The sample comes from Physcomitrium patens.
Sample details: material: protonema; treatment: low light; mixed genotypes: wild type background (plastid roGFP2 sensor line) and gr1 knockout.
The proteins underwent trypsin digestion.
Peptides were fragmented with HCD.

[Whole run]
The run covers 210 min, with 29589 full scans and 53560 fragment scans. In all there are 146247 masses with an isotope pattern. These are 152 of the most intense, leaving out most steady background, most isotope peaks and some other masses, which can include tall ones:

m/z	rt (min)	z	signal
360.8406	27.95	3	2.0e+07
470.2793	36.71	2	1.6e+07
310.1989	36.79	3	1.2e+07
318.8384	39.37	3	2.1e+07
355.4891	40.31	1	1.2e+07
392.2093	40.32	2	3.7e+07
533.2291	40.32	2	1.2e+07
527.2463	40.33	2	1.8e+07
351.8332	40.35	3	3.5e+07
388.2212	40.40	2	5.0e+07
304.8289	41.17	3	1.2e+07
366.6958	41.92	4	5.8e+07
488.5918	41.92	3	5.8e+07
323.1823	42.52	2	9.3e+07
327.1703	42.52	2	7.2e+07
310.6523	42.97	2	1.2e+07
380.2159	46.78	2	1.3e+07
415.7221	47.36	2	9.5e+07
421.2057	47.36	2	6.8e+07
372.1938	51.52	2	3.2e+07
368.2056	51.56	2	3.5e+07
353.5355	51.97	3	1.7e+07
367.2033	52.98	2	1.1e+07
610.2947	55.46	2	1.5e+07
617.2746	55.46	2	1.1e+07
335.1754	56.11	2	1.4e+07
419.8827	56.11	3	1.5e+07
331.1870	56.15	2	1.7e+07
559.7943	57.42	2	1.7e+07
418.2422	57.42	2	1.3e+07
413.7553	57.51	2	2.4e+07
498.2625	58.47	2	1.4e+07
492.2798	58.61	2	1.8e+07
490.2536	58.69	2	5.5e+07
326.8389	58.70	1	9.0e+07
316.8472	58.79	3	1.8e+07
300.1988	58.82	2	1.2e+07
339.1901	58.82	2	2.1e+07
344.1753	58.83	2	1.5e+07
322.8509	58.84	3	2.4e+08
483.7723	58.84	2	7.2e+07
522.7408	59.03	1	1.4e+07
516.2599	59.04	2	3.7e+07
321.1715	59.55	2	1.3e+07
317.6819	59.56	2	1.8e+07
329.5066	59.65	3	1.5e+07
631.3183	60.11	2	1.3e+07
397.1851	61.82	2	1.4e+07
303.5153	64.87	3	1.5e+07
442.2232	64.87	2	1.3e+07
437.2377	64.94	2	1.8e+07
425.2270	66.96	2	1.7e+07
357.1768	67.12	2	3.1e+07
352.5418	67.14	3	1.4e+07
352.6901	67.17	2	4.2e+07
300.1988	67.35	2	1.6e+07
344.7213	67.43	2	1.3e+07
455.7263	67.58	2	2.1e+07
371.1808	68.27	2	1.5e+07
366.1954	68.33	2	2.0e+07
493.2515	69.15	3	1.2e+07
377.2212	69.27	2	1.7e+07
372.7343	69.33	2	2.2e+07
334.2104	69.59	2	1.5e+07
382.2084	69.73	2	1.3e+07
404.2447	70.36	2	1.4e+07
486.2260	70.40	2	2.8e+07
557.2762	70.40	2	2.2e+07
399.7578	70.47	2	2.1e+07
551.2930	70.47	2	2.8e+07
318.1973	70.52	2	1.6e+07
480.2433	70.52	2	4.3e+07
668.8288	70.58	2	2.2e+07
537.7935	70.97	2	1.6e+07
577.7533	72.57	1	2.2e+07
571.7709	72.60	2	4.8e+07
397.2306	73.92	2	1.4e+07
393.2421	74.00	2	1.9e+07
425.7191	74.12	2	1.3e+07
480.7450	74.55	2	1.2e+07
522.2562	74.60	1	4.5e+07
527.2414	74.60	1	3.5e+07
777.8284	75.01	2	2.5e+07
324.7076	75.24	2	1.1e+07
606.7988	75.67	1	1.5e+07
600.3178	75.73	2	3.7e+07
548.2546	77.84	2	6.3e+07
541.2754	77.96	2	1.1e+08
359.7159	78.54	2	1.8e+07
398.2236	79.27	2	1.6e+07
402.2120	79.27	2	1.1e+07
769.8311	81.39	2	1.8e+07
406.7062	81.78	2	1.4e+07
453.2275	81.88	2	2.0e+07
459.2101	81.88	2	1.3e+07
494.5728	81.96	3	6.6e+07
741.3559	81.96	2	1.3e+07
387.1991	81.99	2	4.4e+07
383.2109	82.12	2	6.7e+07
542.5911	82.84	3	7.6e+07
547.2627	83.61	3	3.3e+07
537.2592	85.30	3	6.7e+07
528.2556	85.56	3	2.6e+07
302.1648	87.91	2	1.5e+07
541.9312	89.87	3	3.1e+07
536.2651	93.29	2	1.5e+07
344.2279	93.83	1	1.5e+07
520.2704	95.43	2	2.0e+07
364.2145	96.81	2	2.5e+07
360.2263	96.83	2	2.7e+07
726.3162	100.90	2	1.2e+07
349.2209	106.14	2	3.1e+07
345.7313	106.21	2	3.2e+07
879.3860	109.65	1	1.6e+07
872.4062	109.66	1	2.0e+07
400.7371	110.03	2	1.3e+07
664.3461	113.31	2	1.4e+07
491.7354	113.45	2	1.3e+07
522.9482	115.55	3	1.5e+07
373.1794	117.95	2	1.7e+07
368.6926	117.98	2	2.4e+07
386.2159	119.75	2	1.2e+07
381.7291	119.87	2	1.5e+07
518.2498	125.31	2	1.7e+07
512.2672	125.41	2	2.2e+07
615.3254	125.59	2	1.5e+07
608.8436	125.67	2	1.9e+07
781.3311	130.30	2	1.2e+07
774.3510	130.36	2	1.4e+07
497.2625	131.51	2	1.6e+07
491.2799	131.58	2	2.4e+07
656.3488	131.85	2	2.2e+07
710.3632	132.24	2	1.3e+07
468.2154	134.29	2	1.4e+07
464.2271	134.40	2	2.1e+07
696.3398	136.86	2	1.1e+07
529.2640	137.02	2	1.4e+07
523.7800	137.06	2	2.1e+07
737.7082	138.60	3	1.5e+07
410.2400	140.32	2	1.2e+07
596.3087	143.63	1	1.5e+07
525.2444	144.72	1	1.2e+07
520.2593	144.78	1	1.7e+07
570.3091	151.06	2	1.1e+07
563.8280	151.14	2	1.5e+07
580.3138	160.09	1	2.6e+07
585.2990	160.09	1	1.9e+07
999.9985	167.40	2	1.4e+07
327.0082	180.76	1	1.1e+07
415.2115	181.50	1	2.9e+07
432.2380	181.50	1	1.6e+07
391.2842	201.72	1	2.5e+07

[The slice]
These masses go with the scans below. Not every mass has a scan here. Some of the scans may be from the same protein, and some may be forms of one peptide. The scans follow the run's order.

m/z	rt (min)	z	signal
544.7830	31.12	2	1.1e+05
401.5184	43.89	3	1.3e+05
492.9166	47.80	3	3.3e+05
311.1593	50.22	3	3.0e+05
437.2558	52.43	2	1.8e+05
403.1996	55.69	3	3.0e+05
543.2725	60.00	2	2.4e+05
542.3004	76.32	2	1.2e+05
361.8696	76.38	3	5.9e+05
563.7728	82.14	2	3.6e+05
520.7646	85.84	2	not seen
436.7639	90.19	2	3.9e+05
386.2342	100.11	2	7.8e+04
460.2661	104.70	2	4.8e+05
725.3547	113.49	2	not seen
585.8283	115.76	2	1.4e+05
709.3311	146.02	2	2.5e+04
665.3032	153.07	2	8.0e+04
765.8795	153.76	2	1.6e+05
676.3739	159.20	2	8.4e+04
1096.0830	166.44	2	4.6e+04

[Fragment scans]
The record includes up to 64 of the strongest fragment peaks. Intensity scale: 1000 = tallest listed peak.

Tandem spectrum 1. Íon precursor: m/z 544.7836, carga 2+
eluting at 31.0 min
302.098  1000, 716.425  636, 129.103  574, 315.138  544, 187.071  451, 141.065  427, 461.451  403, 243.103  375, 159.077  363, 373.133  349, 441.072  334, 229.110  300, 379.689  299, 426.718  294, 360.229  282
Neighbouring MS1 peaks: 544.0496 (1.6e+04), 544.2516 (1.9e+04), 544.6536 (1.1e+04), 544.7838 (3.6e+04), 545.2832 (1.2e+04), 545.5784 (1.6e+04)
Marked peaks: 716.425 y7, 187.071 b2 +AD, 302.098 b3 +D, 373.133 b4 +A, 129.103 y1-H2O, 159.077 a2
Best hit: ADDAAAGELKK (confidence 0.70)
Source protein: Aminomethyltransferase (LOC112281392, A0A2K1KNH7), if the peptide is right

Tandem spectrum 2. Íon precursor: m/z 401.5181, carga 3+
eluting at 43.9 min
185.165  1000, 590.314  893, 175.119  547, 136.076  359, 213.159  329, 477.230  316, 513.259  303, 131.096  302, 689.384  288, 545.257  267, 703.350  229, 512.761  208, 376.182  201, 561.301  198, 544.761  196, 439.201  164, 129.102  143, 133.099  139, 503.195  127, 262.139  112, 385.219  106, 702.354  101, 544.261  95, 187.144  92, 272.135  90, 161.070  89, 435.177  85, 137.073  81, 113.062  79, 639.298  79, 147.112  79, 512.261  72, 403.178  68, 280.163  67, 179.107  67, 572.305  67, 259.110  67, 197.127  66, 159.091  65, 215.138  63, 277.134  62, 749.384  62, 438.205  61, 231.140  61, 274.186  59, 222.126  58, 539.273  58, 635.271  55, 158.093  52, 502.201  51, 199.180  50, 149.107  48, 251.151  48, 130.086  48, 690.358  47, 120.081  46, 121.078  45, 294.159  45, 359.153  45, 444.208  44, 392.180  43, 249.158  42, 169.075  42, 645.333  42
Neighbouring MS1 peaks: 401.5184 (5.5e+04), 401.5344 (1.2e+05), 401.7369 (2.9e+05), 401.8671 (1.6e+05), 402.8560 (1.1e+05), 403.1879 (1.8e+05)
Marked peaks: nothing assigned
Best hit: no reliable match

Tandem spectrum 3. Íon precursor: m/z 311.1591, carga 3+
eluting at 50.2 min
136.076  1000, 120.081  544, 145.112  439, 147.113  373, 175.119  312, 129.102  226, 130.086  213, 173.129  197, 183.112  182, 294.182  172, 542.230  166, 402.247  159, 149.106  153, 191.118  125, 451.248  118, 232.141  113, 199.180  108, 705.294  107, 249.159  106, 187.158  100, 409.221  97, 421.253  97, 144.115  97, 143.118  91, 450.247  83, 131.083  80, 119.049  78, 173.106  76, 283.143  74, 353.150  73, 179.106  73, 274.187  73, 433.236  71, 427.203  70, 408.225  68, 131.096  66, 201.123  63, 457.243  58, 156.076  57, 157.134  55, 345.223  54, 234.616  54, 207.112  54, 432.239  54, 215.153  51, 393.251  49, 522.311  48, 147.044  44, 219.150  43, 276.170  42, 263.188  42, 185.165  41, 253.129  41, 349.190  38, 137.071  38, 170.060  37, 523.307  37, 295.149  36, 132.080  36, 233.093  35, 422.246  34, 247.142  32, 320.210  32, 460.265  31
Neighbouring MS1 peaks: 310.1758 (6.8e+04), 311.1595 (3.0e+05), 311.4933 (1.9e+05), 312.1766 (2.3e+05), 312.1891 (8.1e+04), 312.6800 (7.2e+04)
Marked peaks: 175.119 y1 +R, 427.203 y3 +DH, 542.230 y4 +D, 705.294 y5 +Y, 353.150 y5 2+, 295.149 y2-NH3, 199.180 a2, 136.076 imm(Y)
Best hit: LLYDDHR (confidence 0.95)
Source protein: Alpha-mannosidase (LOC112277393, A0A2K1IEX5)

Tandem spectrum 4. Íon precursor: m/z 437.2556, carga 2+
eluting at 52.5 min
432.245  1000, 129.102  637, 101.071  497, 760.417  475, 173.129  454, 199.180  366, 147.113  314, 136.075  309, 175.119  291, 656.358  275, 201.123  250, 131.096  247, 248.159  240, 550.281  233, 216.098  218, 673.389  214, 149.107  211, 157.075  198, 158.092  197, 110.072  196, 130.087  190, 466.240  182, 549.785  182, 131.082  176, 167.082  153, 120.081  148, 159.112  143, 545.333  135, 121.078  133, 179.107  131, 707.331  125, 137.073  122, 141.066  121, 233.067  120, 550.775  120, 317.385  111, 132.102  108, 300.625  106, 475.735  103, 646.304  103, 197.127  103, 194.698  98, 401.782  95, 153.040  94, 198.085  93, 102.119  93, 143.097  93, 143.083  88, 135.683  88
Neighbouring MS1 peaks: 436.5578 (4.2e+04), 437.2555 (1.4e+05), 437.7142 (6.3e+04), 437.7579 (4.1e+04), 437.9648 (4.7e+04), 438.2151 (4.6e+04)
Marked peaks: 147.113 y1 +K, 248.159 y2 +T, 432.245 y4 +PS, 545.333 y5 +L, 673.389 y6 +Q, 760.417 y7 +S, 201.123 b2 +LS, 129.102 y1-H2O, 130.087 y1-NH3, 656.358 y6-NH3, 173.129 a2, 101.071 imm(Q)
Best hit: LSQLPSTK (confidence 0.99)
Source protein: isoleucine--tRNA ligase (LOC112293672, A0A2K1J8Y9)

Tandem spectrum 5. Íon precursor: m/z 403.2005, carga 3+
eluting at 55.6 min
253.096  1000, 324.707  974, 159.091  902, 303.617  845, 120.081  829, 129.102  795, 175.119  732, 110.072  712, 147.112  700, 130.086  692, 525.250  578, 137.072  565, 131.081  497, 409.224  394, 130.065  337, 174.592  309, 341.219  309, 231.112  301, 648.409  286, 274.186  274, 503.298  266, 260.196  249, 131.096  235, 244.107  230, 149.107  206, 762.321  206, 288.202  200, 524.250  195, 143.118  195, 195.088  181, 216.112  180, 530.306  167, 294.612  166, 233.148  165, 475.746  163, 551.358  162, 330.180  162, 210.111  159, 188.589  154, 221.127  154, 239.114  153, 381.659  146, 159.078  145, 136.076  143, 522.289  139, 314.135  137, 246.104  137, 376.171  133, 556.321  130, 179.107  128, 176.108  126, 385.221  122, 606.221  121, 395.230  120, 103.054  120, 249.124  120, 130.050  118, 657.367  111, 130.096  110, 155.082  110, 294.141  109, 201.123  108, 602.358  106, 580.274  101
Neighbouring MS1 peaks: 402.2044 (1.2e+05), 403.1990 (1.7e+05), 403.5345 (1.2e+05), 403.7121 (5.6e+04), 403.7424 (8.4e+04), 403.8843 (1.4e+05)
Marked peaks: 147.112 y1 +K, 260.196 y2 +L, 503.298 y4 +GW, 602.358 y5 +V, 239.114 b2 +HT, 376.171 b3 +H, 188.589 b3 2+, 246.104 b4 2+ +D, 606.221 b5 +D, 303.617 b5 2+, 762.321 b7 +VG, 381.659 b7 2+, 129.102 y1-H2O, 130.086 y1-NH3, 294.612 b5-H2O 2+, 110.072 imm(H), 159.091 imm(W)
Best hit: HTHDDVGWLK (confidence 0.99)
Source protein: Alpha-mannosidase (LOC112277393, A0A2K1IEX5)

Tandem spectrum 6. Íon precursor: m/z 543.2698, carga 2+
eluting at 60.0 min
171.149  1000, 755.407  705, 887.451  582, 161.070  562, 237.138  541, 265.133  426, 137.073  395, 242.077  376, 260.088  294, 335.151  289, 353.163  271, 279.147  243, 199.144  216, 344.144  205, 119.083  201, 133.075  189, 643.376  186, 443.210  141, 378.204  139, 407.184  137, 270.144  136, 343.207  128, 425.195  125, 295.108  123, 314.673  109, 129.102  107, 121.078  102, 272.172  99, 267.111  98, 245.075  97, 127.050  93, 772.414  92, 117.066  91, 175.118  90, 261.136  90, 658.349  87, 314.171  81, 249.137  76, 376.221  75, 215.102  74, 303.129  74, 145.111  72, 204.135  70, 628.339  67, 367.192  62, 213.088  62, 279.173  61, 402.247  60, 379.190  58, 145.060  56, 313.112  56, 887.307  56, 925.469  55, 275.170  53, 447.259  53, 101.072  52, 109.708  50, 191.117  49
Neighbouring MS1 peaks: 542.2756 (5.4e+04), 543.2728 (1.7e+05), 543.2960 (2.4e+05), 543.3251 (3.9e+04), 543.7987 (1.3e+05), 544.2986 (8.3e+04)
Marked peaks: 175.118 y1 +R, 272.172 y2 +P, 343.207 y3 +A, 658.349 y6 +DSI, 755.407 y7 +P, 378.204 y7 2+, 145.060 b2 +GS, 260.088 b3 +D, 127.050 b2-H2O, 242.077 b3-H2O, 313.112 b4-H2O, 117.066 a2
Best hit: GSDAPDSIAPR (confidence 0.90)
Source protein: Acetyl-CoA C-acetyltransferase (LOC112281670, A0A7I4DJY1)
Probably mixed in: VVDEVPATAGK (2+, m/z 543.30): 199.144 b2, 204.135 y2, 275.170 y3, 314.171 b3, 376.221 y4, 443.210 b4, 643.376 y7, 772.414 y8

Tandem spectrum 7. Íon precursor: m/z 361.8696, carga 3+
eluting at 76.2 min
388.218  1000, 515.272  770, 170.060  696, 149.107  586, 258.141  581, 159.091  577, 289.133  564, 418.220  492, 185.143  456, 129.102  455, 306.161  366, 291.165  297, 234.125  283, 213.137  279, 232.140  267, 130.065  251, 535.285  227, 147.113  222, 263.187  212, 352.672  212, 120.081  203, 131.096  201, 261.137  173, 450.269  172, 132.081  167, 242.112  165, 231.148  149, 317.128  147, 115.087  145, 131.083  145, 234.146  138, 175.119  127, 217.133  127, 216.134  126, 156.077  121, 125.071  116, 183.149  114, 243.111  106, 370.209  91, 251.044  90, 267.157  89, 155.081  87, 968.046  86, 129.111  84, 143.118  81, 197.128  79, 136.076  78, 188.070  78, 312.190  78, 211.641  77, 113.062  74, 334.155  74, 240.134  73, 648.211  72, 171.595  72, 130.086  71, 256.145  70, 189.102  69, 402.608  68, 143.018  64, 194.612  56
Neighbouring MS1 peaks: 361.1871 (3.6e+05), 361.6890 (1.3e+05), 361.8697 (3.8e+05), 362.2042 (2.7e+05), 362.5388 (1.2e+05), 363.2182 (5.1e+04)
Marked peaks: 175.119 y1 +R, 232.140 y2 +G, 418.220 y3 +W, 515.272 y4 +P, 258.141 b2 +EK, 240.134 b2-H2O, 450.269 b4-H2O, 312.190 int. PLT, 159.091 imm(W)
Best hit: EKPLTPWGR (confidence 0.98)
Source protein: Large ribosomal subunit protein uL2c (rpl2, P60407)

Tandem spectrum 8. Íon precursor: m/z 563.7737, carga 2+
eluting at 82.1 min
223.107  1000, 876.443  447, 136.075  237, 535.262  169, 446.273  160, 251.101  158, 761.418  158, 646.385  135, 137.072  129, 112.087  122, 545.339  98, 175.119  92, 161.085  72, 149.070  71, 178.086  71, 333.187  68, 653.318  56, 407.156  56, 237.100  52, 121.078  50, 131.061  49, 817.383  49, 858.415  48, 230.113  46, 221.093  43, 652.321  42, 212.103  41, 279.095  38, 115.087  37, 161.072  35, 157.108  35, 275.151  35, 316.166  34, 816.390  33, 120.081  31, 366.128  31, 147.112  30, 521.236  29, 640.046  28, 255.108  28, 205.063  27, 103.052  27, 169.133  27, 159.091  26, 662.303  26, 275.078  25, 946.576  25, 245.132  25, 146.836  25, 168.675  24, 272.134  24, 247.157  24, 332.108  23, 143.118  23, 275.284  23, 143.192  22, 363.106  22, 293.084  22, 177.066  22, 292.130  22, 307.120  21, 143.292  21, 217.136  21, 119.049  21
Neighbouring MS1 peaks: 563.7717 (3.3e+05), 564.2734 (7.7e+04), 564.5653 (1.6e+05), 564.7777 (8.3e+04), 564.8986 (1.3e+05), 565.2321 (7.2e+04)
Marked peaks: 175.119 y1 +R, 333.187 y3 +SA, 446.273 y4 +I, 545.339 y5 +V, 646.385 y6 +T, 761.418 y7 +D, 876.443 y8 +D, 251.101 b2 +SY, 366.128 b3 +D, 157.108 y1-H2O, 316.166 y3-NH3, 858.415 y8-H2O, 223.107 a2, 279.095 int. YD, 332.108 int. DDT, 112.087 imm(R-NH3), 136.075 imm(Y)
Best hit: SYDDTVISAR (confidence 0.99)
Source protein: Legume lectin domain-containing protein (LOC112279185, A9SGF7)

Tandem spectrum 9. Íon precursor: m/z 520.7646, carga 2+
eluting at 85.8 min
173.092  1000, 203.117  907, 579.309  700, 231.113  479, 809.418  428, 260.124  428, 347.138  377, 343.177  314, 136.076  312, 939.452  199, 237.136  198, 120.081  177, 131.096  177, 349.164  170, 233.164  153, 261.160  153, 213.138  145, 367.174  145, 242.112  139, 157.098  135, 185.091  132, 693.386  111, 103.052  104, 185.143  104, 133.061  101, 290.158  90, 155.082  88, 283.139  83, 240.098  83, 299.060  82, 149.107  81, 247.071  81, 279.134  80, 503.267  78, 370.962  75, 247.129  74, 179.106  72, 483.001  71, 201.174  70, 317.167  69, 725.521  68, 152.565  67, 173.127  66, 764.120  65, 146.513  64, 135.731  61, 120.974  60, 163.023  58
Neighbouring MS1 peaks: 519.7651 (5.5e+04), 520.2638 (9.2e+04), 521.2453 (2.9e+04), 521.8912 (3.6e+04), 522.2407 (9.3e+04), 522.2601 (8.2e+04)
Marked peaks: nothing assigned
Best hit: no confident match

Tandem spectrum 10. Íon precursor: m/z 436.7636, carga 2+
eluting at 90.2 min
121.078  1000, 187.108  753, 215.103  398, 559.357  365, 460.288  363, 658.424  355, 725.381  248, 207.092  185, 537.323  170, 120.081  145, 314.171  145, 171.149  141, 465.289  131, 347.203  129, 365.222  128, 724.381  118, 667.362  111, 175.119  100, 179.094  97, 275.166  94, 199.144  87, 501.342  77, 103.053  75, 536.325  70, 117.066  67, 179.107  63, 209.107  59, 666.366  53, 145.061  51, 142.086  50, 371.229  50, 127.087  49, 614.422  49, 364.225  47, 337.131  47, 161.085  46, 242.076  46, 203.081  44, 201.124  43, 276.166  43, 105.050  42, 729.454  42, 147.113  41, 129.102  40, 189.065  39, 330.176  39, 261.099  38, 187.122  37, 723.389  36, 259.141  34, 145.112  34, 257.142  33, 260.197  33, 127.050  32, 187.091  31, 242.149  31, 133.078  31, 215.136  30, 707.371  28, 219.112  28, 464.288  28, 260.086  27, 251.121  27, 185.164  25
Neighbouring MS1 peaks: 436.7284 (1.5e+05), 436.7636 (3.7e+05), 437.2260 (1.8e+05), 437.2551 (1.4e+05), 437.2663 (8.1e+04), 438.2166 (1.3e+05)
Marked peaks: 175.119 y1 +R, 276.166 y2 +T, 347.203 y3 +A, 460.288 y4 +I, 559.357 y5 +V, 658.424 y6 +V, 215.103 b2 +DV, 314.171 b3 +V, 259.141 y2-NH3, 330.176 y3-NH3, 187.108 a2
Best hit: DVVVIATR (confidence 0.99)
Source protein: 40S ribosomal protein S7 (LOC112273574, A9T1N9)

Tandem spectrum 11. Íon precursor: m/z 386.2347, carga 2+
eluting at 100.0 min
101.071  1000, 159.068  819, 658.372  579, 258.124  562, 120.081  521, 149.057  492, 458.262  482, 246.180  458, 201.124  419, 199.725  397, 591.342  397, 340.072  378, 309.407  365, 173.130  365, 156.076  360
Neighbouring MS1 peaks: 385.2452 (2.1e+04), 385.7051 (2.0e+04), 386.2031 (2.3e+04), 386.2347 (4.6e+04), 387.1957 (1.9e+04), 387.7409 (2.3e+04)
Marked peaks: 246.180 y2 +VK, 458.262 y4 +PD, 658.372 y6 +SL, 201.124 b2 +IS, 173.130 a2
Best hit: ISLPDVK (confidence 0.75)
Source protein: Peptidase M6-like domain-containing protein (LOC112292752, A9TDY7), if the peptide is right

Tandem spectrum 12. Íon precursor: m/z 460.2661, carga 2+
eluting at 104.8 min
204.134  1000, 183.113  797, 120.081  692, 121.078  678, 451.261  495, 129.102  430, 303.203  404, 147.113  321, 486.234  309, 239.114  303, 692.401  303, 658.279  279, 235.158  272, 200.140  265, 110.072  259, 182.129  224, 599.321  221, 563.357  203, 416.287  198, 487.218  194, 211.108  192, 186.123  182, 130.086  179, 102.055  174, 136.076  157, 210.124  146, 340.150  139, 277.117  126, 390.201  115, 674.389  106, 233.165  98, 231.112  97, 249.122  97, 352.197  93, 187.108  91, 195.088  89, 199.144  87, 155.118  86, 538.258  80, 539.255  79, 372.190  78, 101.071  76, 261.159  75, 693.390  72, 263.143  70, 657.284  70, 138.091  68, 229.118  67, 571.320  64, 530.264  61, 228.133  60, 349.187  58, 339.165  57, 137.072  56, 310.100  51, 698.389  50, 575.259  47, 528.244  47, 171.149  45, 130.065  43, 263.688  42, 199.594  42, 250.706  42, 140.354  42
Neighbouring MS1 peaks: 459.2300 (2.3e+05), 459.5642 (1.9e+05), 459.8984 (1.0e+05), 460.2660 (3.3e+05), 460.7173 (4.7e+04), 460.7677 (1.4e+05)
Marked peaks: 147.113 y1 +K, 204.134 y2 +G, 303.203 y3 +V, 416.287 y4 +L, 563.357 y5 +F, 692.401 y6 +E, 228.133 b2 +QV, 129.102 y1-H2O, 130.086 y1-NH3, 186.123 y2-H2O, 187.108 y2-NH3, 674.389 y6-H2O, 210.124 b2-H2O, 211.108 b2-NH3, 339.165 b3-H2O, 340.150 b3-NH3, 486.234 b4-H2O, 487.218 b4-NH3, 599.321 b5-H2O, 698.389 b6-H2O, 101.071 a1, 200.140 a2, 451.261 parent-H2O 2+, 229.118 int. VE, 233.165 int. FL-CO, 249.122 int. EF-CO, 261.159 int. FL, 277.117 int. EF, 372.190 int. EFL-H2O, 390.201 int. EFL, 102.055 imm(E), 120.081 imm(F)
Best hit: QVEFLVGK (confidence 0.99)
Source protein: Alpha-mannosidase (LOC112277393, A0A2K1IEX5)

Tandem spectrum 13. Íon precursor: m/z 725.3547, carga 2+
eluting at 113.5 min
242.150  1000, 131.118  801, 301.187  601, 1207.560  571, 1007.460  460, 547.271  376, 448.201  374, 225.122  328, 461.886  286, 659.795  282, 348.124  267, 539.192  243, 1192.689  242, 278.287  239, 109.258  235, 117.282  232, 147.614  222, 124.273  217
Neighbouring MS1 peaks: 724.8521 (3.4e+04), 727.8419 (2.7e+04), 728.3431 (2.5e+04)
Marked peaks: 448.201 y4, 547.271 y5 +V, 1007.460 y9, 1207.560 y11 +AE, 242.150 b2 +LQ, 659.795 y12-NH3 2+, 225.122 b2-NH3, 348.124 int. TDM
Best hit: LQAETDMIVDADK picked at isotope +1 (confidence 0.90)
Source protein: UspA domain-containing protein (LOC112278649, A0A2K1L0G9)

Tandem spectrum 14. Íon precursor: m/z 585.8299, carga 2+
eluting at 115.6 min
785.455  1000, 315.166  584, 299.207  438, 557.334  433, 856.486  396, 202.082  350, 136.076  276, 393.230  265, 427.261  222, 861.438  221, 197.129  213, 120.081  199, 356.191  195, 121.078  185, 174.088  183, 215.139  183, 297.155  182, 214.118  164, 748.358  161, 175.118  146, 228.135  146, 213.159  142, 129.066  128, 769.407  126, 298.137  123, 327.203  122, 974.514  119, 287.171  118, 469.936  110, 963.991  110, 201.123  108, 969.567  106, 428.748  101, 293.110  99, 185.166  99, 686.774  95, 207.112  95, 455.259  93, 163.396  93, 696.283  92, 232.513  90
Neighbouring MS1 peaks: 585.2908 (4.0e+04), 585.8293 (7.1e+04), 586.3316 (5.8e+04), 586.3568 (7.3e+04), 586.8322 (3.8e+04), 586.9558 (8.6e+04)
Marked peaks: 175.118 y1 +R, 785.455 y7, 393.230 y7 2+, 856.486 y8 +A, 428.748 y8 2+, 969.567 y9 +L, 202.082 b2 +NS, 315.166 b3 +L, 297.155 b3-H2O, 298.137 b3-NH3, 174.088 a2, 287.171 a3, 201.123 int. SL
Best hit: NSLAPEASILR (confidence 0.90)
Source protein: Peptidase M6-like domain-containing protein (LOC112292752, A9TDY7)

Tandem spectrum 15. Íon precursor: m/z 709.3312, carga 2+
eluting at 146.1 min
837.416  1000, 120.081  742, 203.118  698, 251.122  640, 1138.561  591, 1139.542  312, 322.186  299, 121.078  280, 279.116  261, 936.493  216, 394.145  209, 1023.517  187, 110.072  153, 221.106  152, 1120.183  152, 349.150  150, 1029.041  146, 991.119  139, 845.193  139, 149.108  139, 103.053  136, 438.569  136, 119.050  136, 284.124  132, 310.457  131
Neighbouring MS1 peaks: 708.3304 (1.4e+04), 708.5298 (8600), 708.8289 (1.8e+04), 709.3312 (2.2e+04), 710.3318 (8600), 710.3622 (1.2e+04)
Marked peaks: 322.186 y2 +FR, 837.416 y7, 936.493 y8 +V, 1023.517 y9 +S, 1138.561 y10 +D, 279.116 b2 +FM, 394.145 b3 +D, 251.122 a2, 120.081 imm(F)
Best hit: FMDSVGSELEFR picked at isotope +1 (confidence 0.90)
Source protein: SnoaL-like domain-containing protein (LOC112294033, A0A2K1J2S5)

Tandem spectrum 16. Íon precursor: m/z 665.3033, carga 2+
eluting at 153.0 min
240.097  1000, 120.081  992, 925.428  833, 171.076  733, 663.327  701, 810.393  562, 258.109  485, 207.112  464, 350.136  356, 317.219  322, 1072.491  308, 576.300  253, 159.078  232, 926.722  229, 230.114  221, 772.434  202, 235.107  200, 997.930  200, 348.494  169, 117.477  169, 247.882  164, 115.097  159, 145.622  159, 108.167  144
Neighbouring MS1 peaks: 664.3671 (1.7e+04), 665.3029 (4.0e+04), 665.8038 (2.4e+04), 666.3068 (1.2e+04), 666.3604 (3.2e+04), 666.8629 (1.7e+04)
Marked peaks: 317.219 y3 +GLK, 576.300 y6 +GSD, 663.327 y7 +S, 810.393 y8 +F, 925.428 y9 +D, 1072.491 y10 +F, 171.076 b2 +(ac)-GA, 258.109 b3 +S, 240.097 b3-H2O, 230.114 a3, 159.078 int. AS, 207.112 int. SF-CO, 235.107 int. SF, 350.136 int. SFD, 120.081 imm(F)
Best hit: (ac)-GASFDFSGSDGLK (confidence 0.99)
Source protein: Translation elongation factor EF1B beta/delta subunit guanine nucleotide exchange domain-containing protein (LOC112287604, A9T0G3)

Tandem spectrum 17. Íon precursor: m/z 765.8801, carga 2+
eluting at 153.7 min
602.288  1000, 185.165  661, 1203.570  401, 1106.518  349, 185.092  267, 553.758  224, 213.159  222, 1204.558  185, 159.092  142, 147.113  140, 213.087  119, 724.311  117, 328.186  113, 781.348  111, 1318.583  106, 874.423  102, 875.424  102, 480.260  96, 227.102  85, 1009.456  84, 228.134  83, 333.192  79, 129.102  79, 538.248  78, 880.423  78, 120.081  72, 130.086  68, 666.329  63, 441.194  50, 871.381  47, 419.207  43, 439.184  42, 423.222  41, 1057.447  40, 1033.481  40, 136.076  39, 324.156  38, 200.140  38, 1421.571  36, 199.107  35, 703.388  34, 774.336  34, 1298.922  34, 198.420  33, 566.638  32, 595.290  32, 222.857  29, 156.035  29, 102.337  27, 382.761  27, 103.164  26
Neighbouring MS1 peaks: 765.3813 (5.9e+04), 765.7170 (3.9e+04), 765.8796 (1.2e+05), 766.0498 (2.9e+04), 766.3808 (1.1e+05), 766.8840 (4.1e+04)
Marked peaks: 147.113 y1 +K, 333.192 y2 +W, 480.260 y3 +F, 595.290 y4 +D, 666.329 y5 +A, 781.348 y6 +D, 880.423 y7 +V, 1009.456 y8 +E, 1106.518 y9 +P, 553.758 y9 2+, 1203.570 y10 +P, 602.288 y10 2+, 1318.583 y11 +D, 213.159 b2 +IV, 328.186 b3 +D, 129.102 y1-H2O, 130.086 y1-NH3, 1033.481 b10-H2O, 185.165 a2, 185.092 int. DP-CO, 199.107 int. PE-CO, 213.087 int. DP, 227.102 int. PE, 324.156 int. PPE, 423.222 int. PPEV, 439.184 int. DPPE, 441.194 int. PEVD, 538.248 int. PPEVD, 120.081 imm(F), 159.092 imm(W)
Best hit: IVDPPEVDADFWK (confidence 0.99)
Source protein: Sugar phosphate transporter domain-containing protein (LOC112273592, A0A2K1IW69)

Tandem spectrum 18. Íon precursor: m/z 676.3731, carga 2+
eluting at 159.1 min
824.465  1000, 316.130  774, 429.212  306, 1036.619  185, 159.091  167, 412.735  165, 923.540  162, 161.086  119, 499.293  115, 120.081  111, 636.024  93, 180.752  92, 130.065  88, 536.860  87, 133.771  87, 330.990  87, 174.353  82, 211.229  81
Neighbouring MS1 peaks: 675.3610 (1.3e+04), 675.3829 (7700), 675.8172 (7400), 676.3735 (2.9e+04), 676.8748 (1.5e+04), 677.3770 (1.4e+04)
Marked peaks: 499.293 y5, 824.465 y8 +PVE, 412.735 y8 2+, 923.540 y9 +V, 1036.619 y10 +I, 316.130 b2 +WE, 429.212 b3 +I, 159.091 imm(W)
Best hit: WEIVPVEIPGGR (confidence 0.90)
Source protein: Acetyl-CoA C-acetyltransferase (LOC112281670, A0A7I4DJY1)

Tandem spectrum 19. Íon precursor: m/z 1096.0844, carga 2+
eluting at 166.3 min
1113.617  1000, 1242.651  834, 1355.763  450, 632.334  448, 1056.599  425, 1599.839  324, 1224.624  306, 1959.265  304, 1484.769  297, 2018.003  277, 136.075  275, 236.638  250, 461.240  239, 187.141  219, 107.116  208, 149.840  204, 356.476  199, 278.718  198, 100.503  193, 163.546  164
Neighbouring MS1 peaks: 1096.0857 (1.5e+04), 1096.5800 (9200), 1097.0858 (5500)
Marked peaks: 632.334 y6, 1056.599 y10, 1113.617 y11 +G, 1242.651 y12 +E, 1355.763 y13 +I, 1484.769 y14 +E, 1599.839 y15 +D, 461.240 b4-H2O, 187.141 a2, 136.075 imm(Y)
Best hit: LTYTLDEIEGPLTISNGNLK (confidence 0.90)
Source protein: 33 kDa subunit of oxygen evolving system of photosystem II (LOC112290635, A0A2K1JMQ6)

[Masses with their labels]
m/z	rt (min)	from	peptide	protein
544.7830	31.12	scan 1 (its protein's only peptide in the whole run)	ADDAAAGELKK (uncertain)	Aminomethyltransferase (A0A2K1KNH7), if the peptide is right (rests on one peptide)
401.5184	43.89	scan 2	unlabelled	-
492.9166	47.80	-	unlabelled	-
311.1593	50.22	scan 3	LLYDDHR	Alpha-mannosidase (A0A2K1IEX5)
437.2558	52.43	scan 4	LSQLPSTK	isoleucine--tRNA ligase (A0A2K1J8Y9)
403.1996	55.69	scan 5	HTHDDVGWLK	Alpha-mannosidase (A0A2K1IEX5)
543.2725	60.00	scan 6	GSDAPDSIAPR	Acetyl-CoA C-acetyltransferase (A0A7I4DJY1)
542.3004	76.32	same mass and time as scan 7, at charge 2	EKPLTPWGR	rpl2
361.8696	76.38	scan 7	EKPLTPWGR	rpl2
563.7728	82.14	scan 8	SYDDTVISAR	Legume lectin domain-containing protein (A9SGF7)
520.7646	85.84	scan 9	unlabelled	-
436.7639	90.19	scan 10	DVVVIATR	40S ribosomal protein S7 (A9T1N9)
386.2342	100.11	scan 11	ISLPDVK (uncertain)	Peptidase M6-like domain-containing protein (A9TDY7), if the peptide is right
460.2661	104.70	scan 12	QVEFLVGK	Alpha-mannosidase (A0A2K1IEX5)
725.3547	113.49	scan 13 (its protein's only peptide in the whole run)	LQAETDMIVDADK picked at isotope +1	UspA domain-containing protein (A0A2K1L0G9) (rests on one peptide)
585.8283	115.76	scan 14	NSLAPEASILR	Peptidase M6-like domain-containing protein (A9TDY7)
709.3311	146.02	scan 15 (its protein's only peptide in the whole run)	FMDSVGSELEFR picked at isotope +1	SnoaL-like domain-containing protein (A0A2K1J2S5) (rests on one peptide)
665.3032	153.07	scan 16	(ac)-GASFDFSGSDGLK	Translation elongation factor EF1B beta/delta subunit guanine nucleotide exchange domain-containing protein (A9T0G3)
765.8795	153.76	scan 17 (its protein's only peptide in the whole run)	IVDPPEVDADFWK	Sugar phosphate transporter domain-containing protein (A0A2K1IW69) (rests on one peptide)
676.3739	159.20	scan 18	WEIVPVEIPGGR	Acetyl-CoA C-acetyltransferase (A0A7I4DJY1)
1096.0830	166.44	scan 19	LTYTLDEIEGPLTISNGNLK	33 kDa subunit of oxygen evolving system of photosystem II (A0A2K1JMQ6)

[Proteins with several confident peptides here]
- Scans 3, 5 and 12: 3 peptides of Alpha-mannosidase (LOC112277393, A0A2K1IEX5). These scans cover residues 53-62, 391-398 and 845-851 of its 1047 residues.
- Scans 6 and 18: 2 peptides of Acetyl-CoA C-acetyltransferase (LOC112281670, A0A7I4DJY1). These scans cover residues 2-12 and 207-218 of its 416 residues.